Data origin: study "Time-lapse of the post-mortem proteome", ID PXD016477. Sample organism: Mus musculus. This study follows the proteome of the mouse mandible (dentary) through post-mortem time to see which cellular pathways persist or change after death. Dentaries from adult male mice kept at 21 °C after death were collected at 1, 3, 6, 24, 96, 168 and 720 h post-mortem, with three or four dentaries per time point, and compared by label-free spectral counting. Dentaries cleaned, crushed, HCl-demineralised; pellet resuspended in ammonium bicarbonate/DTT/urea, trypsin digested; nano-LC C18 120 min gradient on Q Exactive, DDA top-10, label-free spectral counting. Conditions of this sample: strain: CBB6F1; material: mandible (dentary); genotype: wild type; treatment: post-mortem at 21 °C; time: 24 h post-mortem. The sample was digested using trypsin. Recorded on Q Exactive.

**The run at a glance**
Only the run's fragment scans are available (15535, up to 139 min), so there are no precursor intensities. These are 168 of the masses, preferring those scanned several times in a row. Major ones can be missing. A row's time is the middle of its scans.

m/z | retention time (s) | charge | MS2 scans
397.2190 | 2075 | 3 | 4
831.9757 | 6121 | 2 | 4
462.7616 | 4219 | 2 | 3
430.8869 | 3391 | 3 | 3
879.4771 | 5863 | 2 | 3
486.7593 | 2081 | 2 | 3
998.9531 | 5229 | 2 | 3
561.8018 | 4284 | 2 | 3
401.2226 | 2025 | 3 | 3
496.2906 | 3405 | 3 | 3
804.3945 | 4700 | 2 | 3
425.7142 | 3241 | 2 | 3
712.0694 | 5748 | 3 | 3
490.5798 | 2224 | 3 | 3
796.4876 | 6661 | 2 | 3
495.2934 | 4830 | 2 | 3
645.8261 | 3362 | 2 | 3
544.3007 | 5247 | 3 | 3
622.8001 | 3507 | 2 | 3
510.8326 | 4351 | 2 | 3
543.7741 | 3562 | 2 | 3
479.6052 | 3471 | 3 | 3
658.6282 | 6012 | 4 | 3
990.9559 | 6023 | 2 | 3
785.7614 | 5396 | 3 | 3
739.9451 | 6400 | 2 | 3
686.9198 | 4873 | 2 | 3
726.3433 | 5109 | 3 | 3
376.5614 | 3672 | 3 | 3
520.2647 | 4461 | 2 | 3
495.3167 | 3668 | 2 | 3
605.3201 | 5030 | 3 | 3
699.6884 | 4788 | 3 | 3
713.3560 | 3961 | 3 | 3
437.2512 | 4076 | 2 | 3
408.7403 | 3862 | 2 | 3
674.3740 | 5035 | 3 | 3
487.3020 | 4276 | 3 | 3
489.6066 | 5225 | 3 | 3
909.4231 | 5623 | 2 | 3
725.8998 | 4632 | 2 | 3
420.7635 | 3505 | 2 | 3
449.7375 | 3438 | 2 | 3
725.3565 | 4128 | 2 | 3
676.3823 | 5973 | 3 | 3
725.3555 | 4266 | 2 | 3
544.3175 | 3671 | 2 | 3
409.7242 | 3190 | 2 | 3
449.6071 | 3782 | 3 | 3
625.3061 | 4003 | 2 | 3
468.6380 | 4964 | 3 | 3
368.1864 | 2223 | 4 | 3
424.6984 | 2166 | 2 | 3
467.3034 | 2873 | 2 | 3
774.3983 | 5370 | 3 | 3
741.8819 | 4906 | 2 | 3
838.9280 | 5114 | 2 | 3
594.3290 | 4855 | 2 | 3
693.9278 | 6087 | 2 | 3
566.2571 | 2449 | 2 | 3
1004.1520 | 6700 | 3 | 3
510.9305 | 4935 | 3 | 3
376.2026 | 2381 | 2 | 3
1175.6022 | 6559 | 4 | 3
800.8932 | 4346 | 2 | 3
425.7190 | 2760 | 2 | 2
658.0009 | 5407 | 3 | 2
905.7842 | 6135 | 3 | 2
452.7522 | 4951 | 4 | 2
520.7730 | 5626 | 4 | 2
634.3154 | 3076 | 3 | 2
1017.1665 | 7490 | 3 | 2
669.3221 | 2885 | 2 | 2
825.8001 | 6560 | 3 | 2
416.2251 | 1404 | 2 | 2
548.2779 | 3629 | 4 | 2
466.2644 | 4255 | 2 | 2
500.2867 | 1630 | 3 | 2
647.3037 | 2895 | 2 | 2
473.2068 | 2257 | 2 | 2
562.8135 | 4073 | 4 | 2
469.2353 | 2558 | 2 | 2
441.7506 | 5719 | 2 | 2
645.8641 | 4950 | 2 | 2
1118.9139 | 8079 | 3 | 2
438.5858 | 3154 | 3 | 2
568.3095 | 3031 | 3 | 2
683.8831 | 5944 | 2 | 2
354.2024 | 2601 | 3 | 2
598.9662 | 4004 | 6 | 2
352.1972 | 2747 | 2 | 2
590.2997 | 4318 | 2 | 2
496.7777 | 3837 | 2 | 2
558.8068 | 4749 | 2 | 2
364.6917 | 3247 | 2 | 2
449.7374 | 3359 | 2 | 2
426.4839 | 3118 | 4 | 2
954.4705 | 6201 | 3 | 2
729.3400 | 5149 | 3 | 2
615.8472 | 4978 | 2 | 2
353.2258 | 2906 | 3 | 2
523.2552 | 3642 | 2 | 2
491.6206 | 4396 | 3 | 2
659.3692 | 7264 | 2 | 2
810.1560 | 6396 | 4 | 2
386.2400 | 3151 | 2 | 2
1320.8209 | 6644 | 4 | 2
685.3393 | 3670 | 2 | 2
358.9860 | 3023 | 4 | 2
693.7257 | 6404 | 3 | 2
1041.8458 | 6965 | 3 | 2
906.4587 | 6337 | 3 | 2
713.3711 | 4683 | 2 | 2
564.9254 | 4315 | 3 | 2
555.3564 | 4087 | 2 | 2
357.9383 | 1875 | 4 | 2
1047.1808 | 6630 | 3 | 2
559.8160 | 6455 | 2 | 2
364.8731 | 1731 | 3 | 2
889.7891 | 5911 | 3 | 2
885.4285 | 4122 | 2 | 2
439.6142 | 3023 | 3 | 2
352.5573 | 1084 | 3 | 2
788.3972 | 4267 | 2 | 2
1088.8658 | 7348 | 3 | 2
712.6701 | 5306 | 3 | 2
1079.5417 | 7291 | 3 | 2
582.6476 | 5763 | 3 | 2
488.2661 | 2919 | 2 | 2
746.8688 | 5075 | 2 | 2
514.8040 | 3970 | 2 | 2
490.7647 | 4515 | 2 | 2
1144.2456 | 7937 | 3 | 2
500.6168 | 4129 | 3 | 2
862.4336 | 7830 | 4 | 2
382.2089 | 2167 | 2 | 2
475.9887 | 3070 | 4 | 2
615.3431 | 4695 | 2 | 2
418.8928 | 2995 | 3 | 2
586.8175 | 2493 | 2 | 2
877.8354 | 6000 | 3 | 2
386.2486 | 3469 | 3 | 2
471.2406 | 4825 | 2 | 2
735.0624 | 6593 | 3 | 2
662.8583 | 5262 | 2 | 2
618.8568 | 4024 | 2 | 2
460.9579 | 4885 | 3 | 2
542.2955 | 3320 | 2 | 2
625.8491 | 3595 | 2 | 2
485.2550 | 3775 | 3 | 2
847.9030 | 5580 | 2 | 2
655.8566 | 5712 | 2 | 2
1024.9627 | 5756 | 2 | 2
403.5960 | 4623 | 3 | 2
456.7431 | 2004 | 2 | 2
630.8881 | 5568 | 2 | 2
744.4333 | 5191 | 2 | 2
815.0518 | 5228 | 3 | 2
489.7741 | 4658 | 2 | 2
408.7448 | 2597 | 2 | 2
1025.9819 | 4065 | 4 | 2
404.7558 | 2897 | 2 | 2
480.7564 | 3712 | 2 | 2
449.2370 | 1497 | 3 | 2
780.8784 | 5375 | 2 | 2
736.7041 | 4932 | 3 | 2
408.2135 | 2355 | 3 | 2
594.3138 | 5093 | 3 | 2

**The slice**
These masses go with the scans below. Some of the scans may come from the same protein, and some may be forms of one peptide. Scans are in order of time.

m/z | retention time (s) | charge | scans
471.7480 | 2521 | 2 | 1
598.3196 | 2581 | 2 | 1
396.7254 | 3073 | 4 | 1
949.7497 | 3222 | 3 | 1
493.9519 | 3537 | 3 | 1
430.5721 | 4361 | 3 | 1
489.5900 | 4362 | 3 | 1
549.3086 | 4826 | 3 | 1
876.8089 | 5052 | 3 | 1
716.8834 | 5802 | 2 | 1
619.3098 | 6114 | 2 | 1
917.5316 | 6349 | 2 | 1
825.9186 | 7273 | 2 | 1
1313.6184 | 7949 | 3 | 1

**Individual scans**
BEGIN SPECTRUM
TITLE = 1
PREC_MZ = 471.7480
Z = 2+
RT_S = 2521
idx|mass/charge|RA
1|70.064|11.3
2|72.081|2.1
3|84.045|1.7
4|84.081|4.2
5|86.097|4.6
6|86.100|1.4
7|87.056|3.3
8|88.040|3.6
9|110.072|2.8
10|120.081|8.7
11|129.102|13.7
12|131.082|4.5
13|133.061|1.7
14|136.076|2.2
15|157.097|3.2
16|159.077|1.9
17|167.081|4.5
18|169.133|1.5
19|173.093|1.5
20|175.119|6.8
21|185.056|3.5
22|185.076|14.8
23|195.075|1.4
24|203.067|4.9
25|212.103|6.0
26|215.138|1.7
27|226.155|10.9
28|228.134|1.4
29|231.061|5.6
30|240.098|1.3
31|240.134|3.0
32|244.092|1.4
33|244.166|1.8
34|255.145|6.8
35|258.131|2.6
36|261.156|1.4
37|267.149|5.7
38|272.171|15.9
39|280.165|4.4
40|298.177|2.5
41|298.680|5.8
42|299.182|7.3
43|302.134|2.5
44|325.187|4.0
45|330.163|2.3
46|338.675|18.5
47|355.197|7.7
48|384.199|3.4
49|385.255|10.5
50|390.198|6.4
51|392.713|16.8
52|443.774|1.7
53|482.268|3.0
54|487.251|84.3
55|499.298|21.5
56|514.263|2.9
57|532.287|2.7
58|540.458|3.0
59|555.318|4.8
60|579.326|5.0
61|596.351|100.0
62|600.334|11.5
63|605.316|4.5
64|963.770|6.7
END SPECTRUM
Top candidate: SAPSIPKEN, high
From: Malate dehydrogenase, cytoplasmic (Mdh1, P14152)
Labelled peaks:
y4	487.251
y7 2+	392.713
y5	600.334
immonium P	70.064
int(PKE)	355.197
y3	390.198
immonium L/I	86.097
a2	131.082
int(PSI-H2O)	280.165
immonium K-NH3	84.081
y7-NH3 2+	384.199
immonium N	87.056
int(PSI)	298.177
b2	159.077
y1	133.061
immonium E-H2O	84.045
y2-H2O	244.092
a3	228.134

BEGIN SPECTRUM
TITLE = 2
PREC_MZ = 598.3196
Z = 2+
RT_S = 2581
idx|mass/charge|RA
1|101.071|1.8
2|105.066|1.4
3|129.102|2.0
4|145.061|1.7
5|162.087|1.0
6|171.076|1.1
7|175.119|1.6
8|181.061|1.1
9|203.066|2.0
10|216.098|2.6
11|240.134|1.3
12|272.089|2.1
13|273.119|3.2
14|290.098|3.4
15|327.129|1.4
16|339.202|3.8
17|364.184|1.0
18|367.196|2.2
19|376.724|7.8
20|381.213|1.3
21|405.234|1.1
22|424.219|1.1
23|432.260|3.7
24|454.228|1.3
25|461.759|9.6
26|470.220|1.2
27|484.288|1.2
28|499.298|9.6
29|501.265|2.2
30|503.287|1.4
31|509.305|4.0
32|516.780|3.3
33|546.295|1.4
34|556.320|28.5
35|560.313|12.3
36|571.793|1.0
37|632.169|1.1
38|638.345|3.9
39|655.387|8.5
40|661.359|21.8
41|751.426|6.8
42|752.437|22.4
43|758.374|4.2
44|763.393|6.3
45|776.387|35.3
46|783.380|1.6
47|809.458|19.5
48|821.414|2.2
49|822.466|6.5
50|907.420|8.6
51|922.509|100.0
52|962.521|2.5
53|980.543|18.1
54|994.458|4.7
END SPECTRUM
Top candidate: SQGTALEKYAK, high
From: Malate dehydrogenase, cytoplasmic (Mdh1, P14152)
Labelled peaks:
y9	980.543
y6	751.426
y7	822.466
y4	509.305
y5	638.345
b3	273.119
b2	216.098
y9-H2O	962.521
y1-H2O	129.102
immonium Q	101.071
y10-NH3 2+	546.295
y3	381.213
y3-NH3	364.184

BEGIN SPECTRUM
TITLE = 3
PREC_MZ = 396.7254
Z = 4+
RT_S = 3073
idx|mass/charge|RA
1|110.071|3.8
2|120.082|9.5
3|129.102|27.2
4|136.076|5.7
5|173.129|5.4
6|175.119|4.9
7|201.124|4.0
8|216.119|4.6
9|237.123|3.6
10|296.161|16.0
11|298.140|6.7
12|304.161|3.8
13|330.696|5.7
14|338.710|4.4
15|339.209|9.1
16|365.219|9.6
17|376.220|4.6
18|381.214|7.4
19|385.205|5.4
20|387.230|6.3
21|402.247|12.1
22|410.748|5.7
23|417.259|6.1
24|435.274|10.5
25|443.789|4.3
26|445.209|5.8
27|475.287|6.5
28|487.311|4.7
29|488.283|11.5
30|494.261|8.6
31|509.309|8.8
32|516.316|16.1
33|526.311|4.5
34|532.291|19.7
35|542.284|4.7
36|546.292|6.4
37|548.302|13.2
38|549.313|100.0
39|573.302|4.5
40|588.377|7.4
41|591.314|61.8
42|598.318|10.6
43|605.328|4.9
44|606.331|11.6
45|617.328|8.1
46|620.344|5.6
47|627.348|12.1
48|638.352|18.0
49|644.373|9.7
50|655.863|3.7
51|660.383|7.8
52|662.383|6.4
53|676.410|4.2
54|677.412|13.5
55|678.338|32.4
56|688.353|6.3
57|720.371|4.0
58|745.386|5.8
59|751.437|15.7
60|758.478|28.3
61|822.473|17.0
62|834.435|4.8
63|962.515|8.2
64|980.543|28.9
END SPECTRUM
Relative to scan 2, this peptide measures about 388.25 Da heavier. The peaks in common include scan 2's y3, y4, y5, y6, y7 and y9.
Top candidate: IFKSQGTALEKYAK, very high
From: Malate dehydrogenase, cytoplasmic (Mdh1, P14152)
Labelled peaks:
y9	980.543
y1-H2O	129.102
y5	638.352
y7	822.473
y6	751.437
y11 2+	598.318
immonium F	120.082
y4	509.309
y3	381.214
y10-NH3 2+	546.292
b7-NH3	745.386
immonium Y	136.076
y5-H2O	620.344
y6 2+	376.220
y2-NH3	201.124

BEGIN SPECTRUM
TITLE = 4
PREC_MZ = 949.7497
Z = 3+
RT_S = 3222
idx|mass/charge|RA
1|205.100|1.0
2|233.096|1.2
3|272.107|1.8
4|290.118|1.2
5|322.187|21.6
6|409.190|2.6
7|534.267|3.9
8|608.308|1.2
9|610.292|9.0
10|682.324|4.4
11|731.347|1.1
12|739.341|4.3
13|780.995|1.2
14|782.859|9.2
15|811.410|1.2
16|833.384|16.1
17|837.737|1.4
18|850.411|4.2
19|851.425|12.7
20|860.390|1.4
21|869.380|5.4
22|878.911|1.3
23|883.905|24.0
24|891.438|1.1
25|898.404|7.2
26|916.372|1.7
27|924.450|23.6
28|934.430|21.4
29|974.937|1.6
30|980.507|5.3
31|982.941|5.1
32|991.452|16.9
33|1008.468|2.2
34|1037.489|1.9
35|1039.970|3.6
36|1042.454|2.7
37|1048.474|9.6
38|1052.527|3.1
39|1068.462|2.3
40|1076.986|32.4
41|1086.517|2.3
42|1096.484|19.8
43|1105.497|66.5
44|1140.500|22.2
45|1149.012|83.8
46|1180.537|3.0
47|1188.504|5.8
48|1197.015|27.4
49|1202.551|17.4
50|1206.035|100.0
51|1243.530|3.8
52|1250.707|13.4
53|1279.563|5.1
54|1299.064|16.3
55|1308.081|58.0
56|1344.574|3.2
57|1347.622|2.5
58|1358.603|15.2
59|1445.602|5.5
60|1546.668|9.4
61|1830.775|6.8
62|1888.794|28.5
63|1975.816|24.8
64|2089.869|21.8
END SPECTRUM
Top candidate: MTGFNSGGNNTTTSNGSPSSNSGRPDFR, very high
From: Keratin, type I cytoskeletal 13 (Krt13, P08730) (or a close relative), a common contaminant
Labelled peaks:
y23 2+	1149.012
y22 2+	1105.497
y26 2+	1308.081
y21 2+	1076.986
b25-H2O 2+	1197.015
y17 2+	883.905
y23-NH3 2+	1140.500
y2	322.187
y18 2+	934.430
y22-H2O 2+	1096.484
y11-NH3	1202.551
y19 2+	991.452
y26-H2O 2+	1299.064
y16 2+	833.384
y27 2+	1358.603
y20 2+	1048.474
y15 2+	782.859
y11 2+	610.292
y19-NH3 2+	982.941
y25 2+	1279.563
y13 2+	682.324
y14 2+	739.341
y4	534.267
y20-NH3 2+	1039.970
y21-NH3 2+	1068.462
b3-H2O	272.107
b3	290.118
b2	233.096
a2	205.100

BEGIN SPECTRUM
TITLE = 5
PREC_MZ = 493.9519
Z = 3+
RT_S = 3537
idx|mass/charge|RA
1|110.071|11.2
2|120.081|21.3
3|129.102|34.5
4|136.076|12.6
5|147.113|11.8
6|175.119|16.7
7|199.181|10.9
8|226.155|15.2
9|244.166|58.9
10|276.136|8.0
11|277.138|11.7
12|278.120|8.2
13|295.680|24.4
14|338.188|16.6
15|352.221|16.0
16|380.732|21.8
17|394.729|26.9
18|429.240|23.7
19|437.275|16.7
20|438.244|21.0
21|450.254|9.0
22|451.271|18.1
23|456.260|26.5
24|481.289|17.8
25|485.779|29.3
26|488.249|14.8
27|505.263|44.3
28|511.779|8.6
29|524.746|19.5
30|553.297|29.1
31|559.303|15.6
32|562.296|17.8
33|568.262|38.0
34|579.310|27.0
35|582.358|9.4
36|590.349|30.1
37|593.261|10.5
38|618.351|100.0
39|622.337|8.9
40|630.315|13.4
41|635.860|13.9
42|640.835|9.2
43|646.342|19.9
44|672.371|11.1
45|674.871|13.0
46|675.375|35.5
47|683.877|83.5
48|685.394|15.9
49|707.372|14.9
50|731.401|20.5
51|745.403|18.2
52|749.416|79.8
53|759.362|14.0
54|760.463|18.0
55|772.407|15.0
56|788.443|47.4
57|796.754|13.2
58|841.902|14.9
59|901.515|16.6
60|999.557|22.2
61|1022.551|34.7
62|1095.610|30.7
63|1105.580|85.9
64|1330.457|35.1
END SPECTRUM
Top candidate: LPNRHIGISFTPK, very high
From: Filamin-C (Flnc, Q8VHX6)
Labelled peaks:
b5	618.351
y12 2+	683.877
y7	749.416
y2	244.166
b7	788.443
int(PNRH)	505.263
y6-NH3	675.375
y1-H2O	129.102
a5	590.349
b9-H2O 2+	485.779
y5	579.310
b7 2+	394.729
y12 3+	456.260
y9	999.557
immonium F	120.081
y7-H2O	731.401
b8 2+	451.271
y5-NH3	562.296
b4	481.289
y6-NH3 2+	338.188
y2-H2O	226.155
y12-H2O 2+	674.871
y1	147.113
immonium H	110.071

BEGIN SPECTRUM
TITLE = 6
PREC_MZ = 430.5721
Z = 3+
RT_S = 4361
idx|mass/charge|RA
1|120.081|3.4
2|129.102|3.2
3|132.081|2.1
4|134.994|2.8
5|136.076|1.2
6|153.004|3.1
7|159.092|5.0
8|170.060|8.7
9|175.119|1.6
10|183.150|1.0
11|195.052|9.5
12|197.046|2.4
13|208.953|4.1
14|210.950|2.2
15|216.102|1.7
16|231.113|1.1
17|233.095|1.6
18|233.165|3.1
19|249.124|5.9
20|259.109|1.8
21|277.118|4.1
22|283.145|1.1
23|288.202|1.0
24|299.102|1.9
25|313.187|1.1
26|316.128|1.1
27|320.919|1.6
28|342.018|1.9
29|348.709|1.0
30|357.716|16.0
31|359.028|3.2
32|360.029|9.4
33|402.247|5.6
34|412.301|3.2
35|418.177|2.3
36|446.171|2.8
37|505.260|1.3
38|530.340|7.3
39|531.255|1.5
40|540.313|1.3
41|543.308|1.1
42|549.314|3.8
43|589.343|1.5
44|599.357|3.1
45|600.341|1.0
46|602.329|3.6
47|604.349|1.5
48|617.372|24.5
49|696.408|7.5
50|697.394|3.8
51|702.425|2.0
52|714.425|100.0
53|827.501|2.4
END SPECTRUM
Top candidate: WEFIPSKNLR, very high
From: V-type proton ATPase catalytic subunit A (Atp6v1a, P50516)
Labelled peaks:
y6	714.425
y5	617.372
y6 2+	357.716
y6-H2O	696.408
y4	530.340
int(EF-CO)	249.124
y3	402.247
immonium W	159.092
int(EF)	277.118
y6-NH3	697.394
immonium F	120.081
y5-H2O	599.357
y7	827.501
int(EF-H2O)	259.109
y1	175.119
int(PSKNL)	540.313
y9-H2O 2+	543.308
b2	316.128
int(PSK)	313.187
y6-H2O 2+	348.709
y5-NH3	600.341
y2	288.202

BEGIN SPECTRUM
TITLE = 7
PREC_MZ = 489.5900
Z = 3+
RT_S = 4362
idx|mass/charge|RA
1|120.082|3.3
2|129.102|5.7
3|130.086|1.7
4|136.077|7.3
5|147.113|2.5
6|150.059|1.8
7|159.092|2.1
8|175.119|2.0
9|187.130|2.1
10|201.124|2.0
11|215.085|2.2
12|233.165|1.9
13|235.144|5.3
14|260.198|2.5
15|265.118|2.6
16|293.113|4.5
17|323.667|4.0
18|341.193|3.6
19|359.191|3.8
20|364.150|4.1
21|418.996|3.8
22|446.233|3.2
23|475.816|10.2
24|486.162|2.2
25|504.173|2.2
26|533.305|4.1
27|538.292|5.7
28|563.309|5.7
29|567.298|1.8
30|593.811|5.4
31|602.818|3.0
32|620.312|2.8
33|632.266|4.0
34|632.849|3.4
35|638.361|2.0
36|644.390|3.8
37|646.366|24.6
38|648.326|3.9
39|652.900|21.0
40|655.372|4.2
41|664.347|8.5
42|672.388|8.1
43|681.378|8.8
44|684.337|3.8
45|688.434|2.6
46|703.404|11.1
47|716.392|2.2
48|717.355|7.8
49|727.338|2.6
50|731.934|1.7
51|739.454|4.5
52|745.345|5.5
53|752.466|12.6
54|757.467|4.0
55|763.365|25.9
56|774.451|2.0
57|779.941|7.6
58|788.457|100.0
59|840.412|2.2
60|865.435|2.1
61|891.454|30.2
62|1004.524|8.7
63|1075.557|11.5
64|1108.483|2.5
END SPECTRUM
Top candidate: VYEALKDDSWLK, very high
From: Malate dehydrogenase, cytoplasmic (Mdh1, P14152)
Labelled peaks:
y7	891.454
y6	763.365
y9	1075.557
y8	1004.524
immonium Y	136.077
y9 2+	538.292
y1-H2O	129.102
y6-H2O	745.345
y10-H2O 2+	593.811
a2	235.144
int(YEA)	364.150
y4	533.305
y5	648.326
y11 2+	684.337
y7 2+	446.233
y10 2+	602.818
y1	147.113
y2	260.198
int(DDSW)	504.173
immonium W	159.092
y1-NH3	130.086

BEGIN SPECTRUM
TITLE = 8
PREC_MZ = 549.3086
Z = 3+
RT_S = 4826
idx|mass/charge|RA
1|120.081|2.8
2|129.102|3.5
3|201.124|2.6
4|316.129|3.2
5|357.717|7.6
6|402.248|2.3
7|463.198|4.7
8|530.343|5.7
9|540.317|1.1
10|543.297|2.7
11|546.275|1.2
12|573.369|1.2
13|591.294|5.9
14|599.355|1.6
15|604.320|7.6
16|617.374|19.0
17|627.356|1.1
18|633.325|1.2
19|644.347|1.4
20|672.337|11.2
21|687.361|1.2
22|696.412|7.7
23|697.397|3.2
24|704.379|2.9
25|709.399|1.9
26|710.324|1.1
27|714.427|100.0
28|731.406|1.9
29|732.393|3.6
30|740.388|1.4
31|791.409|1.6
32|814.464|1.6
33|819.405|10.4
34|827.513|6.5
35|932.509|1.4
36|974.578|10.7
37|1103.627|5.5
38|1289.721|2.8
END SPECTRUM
Relative to scan 6, this peptide measures about 356.21 Da heavier. The peaks in common include that scan's y3, y4, y5, y6, y6 2+ and y7. Moved by the same mass: scan 6's b2 to 672.337 (b5 here).
Top candidate: DIKWEFIPSKNLR, very high
From: V-type proton ATPase catalytic subunit A (Atp6v1a, P50516)
Labelled peaks:
y6	714.427
y5	617.374
b5	672.337
y8	974.578
b6	819.405
y6-H2O	696.412
y6 2+	357.717
y7	827.513
int(KWEF)	591.294
y4	530.343
y9	1103.627
int(WEF)	463.198
int(WE)	316.129
y6-NH3	697.397
immonium F	120.081
b4	543.297
a2	201.124
y3	402.248
y11 2+	709.399
a6	791.409
int(PSKNL)	540.317

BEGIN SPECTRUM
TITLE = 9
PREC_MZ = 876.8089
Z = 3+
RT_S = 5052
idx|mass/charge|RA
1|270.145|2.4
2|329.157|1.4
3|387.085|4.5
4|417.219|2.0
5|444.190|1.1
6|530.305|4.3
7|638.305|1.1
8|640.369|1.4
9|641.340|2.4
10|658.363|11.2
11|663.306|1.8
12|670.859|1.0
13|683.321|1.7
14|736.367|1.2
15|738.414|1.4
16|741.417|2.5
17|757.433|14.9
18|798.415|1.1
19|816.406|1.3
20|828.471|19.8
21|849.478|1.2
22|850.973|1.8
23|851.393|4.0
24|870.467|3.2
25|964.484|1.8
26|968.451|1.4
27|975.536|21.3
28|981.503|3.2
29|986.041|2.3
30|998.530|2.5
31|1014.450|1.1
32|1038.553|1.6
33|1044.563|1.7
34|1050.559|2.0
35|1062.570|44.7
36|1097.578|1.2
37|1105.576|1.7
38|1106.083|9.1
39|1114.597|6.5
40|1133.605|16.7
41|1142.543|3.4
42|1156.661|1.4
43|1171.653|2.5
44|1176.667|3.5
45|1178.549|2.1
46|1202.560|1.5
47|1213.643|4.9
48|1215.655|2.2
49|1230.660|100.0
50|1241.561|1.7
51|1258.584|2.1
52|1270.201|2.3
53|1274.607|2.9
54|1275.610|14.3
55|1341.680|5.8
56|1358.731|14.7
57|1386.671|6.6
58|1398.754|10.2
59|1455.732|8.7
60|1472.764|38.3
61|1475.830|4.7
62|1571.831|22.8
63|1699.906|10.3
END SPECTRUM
Top candidate: VTSLQETGLKVNQPASFAVQLNGAR, very high
From: Filamin-C (Flnc, Q8VHX6)
Labelled peaks:
y12	1230.660
y10	1062.570
y14	1472.764
y15	1571.831
y9	975.536
y8	828.471
y11	1133.605
y7	757.433
y13	1358.731
y6	658.363
y16	1699.906
b13	1398.754
y21-NH3 2+	1106.083
y14-NH3	1455.732
y21 2+	1114.597
y13-NH3	1341.680
y12-NH3	1213.643
y5	530.305
b3-H2O	270.145
y6-NH3	641.340
b19 2+	986.041
y20 2+	1050.559
y4	417.219
y10-H2O	1044.563
y21-H2O 2+	1105.576
b11	1156.661
b8	816.406
y13-H2O 2+	670.859

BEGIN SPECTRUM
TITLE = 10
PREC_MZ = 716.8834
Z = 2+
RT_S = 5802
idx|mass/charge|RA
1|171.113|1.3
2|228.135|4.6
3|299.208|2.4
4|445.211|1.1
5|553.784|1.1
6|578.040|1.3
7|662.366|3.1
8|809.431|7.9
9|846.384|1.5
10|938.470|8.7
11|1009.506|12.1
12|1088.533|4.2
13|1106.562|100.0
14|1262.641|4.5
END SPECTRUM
Top candidate: VAGVPAEFSIWTR, very high
From: Filamin-C (Flnc, Q8VHX6)
Labelled peaks:
y9	1106.562
y8	1009.506
y7	938.470
y6	809.431
b3	228.135
y11	1262.641
y5	662.366
b2	171.113
y9 2+	553.784
int(PAEF)	445.211

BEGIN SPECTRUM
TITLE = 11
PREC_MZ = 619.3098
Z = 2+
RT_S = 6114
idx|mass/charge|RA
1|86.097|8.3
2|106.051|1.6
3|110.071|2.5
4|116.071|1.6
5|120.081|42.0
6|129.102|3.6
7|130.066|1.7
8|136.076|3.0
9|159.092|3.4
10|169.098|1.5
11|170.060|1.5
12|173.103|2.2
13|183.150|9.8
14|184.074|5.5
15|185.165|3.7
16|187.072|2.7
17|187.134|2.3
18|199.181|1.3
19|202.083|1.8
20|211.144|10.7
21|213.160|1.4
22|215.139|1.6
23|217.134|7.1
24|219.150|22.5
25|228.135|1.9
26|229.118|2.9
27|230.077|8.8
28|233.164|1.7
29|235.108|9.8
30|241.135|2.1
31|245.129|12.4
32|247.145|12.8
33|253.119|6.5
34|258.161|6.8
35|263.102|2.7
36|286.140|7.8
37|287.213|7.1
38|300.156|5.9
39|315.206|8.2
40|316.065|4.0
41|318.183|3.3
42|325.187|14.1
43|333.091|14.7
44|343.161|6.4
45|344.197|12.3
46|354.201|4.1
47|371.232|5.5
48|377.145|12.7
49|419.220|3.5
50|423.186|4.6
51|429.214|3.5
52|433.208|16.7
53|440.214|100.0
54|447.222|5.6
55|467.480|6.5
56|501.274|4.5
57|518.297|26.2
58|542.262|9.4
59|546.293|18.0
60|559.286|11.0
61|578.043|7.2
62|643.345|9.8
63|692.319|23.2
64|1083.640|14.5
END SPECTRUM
Top candidate: FVEGLPINDFS, very high
From: Malate dehydrogenase, cytoplasmic (Mdh1, P14152)
Labelled peaks:
int(PIND)	440.214
immonium F	120.081
a5	518.297
a2	219.150
b5	546.293
b4	433.208
int(PIN)	325.187
b2	247.145
int(NDF)	377.145
y2-H2O	235.108
b6	643.345
immonium L/I	86.097
int(VEG)	286.140
y2	253.119
int(IND)	343.161
int(EGL)	300.156
y1	106.051

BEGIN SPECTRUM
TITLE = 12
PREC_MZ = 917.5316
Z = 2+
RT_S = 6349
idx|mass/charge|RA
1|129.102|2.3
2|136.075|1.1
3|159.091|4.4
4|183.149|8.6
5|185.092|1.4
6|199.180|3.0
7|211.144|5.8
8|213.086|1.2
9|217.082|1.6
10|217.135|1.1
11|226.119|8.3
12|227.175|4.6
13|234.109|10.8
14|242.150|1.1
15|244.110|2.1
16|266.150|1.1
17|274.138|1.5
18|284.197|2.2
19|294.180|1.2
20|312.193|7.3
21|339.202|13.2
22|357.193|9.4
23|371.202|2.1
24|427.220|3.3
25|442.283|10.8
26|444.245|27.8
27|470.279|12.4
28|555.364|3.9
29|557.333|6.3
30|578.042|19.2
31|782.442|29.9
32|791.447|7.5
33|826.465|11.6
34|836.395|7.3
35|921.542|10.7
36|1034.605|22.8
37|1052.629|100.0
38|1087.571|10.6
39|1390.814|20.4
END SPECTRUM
Top candidate: LLGWIQNKVPQLPITN, high
From: Filamin-C (Flnc, Q8VHX6)
Labelled peaks:
b9	1052.629
y7	782.442
y4	444.245
b9-H2O	1034.605
b12	1390.814
int(PQL)	339.202
b4	470.279
y2	234.109
a4	442.283
int(LGW)	357.193
int(LP-CO)	183.149
int(PQ)	226.119
int(PIT)	312.193
y5	557.333
int(LP)	211.144
b2	227.175
immonium W	159.091
y4-NH3	427.220
a2	199.180
b3	284.197
int(GW)	244.110
int(QNK)	371.202
y2-NH3	217.082
int(PIT-H2O)	294.180
int(IQ)	242.150

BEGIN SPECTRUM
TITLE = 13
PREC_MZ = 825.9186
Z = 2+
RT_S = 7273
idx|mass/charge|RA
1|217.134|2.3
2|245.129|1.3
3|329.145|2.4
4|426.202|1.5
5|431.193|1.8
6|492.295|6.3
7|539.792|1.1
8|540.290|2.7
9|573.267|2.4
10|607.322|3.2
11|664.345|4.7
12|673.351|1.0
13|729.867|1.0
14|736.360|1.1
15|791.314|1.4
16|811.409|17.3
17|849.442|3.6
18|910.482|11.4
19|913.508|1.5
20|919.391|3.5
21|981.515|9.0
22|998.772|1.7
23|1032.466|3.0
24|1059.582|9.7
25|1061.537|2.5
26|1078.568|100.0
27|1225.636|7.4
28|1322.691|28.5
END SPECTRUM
Top candidate: VGGDPFPAVFGDFLGR, very high
From: Filamin-C (Flnc, Q8VHX6)
Labelled peaks:
y10	1078.568
y12	1322.691
y7	811.409
y8	910.482
y9	981.515
y11	1225.636
y4	492.295
y6	664.345
y5	607.322
y10-NH3	1061.537
b6	573.267
b4	329.145
int(PF-CO)	217.134
b5	426.202
int(PF)	245.129
y10 2+	539.792

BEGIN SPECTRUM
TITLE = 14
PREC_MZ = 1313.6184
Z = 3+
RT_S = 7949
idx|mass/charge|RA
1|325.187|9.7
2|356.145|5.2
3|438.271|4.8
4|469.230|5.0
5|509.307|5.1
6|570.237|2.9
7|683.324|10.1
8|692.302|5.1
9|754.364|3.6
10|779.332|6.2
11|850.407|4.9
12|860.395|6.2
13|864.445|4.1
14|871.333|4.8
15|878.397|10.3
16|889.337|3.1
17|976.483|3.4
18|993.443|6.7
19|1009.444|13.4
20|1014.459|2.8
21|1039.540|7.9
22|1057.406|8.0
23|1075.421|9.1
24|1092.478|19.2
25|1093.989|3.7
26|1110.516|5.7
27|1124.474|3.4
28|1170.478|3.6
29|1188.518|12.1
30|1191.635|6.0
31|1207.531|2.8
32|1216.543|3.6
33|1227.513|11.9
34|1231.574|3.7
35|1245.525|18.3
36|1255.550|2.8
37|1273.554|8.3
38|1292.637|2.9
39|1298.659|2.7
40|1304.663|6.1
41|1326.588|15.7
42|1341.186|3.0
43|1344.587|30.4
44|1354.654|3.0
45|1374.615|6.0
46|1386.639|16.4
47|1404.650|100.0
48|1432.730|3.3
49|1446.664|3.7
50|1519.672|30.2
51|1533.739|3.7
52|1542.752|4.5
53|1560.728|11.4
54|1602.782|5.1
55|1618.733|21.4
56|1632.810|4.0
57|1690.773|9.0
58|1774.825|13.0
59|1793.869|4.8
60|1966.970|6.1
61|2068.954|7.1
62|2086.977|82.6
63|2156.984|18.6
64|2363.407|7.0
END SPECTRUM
Top candidate: EAMQQADDWLGVPQVIAPEEIVDPNVDEHSVMTYL, high
From: Filamin-C (Flnc, Q8VHX6)
Labelled peaks:
y12	1404.650
y18	2086.977
b12	1344.587
y13	1519.672
y14	1618.733
b11	1245.525
y12-H2O	1386.639
b12-H2O	1326.588
b10	1188.518
b11-H2O	1227.513
int(PEEIVD)	683.324
int(VPQ)	325.187
b9	1075.421
b9-H2O	1057.406
y18-H2O	2068.954
int(PEE)	356.145
int(PQVIA)	509.307
int(PNVDEH)	692.302
int(PEEI)	469.230
y7	850.407
b8-H2O	871.333
int(PQVI)	438.271
b10-H2O	1170.478
y26 2+	1432.730
b8	889.337
b5-H2O	570.237

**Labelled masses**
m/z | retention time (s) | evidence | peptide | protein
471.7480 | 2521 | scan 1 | SAPSIPKEN | Mdh1
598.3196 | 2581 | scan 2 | SQGTALEKYAK | Mdh1
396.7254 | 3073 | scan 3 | IFKSQGTALEKYAK | Mdh1
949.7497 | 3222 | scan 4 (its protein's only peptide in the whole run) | MTGFNSGGNNTTTSNGSPSSNSGRPDFR | Krt13 (or a close relative), a contaminant (rests on one peptide)
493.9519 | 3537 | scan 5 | LPNRHIGISFTPK | Flnc
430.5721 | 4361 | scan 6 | WEFIPSKNLR | Atp6v1a
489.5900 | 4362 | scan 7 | VYEALKDDSWLK | Mdh1
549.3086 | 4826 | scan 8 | DIKWEFIPSKNLR | Atp6v1a
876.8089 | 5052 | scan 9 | VTSLQETGLKVNQPASFAVQLNGAR | Flnc
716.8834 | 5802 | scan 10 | VAGVPAEFSIWTR | Flnc
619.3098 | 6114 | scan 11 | FVEGLPINDFS | Mdh1
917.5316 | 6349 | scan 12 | LLGWIQNKVPQLPITN | Flnc
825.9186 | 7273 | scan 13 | VGGDPFPAVFGDFLGR | Flnc
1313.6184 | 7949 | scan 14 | EAMQQADDWLGVPQVIAPEEIVDPNVDEHSVMTYL | Flnc

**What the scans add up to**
- Scans 1, 2, 3, 7 and 11: 5 peptides of Malate dehydrogenase, cytoplasmic (Mdh1, P14152). These scans cover residues 108-121, 143-151, 209-220 and 299-309 of its 334 residues.
- Scans 5, 9, 10, 12, 13 and 14: 6 peptides of Filamin-C (Flnc, Q8VHX6). These scans cover residues 166-181, 221-255, 1997-2009, 2214-2229, 2329-2341 and 2414-2438 of its 2726 residues.
- Scans 6 and 8: 2 peptides of V-type proton ATPase catalytic subunit A (Atp6v1a, P50516). These scans cover residues 130-142 of its 617 residues.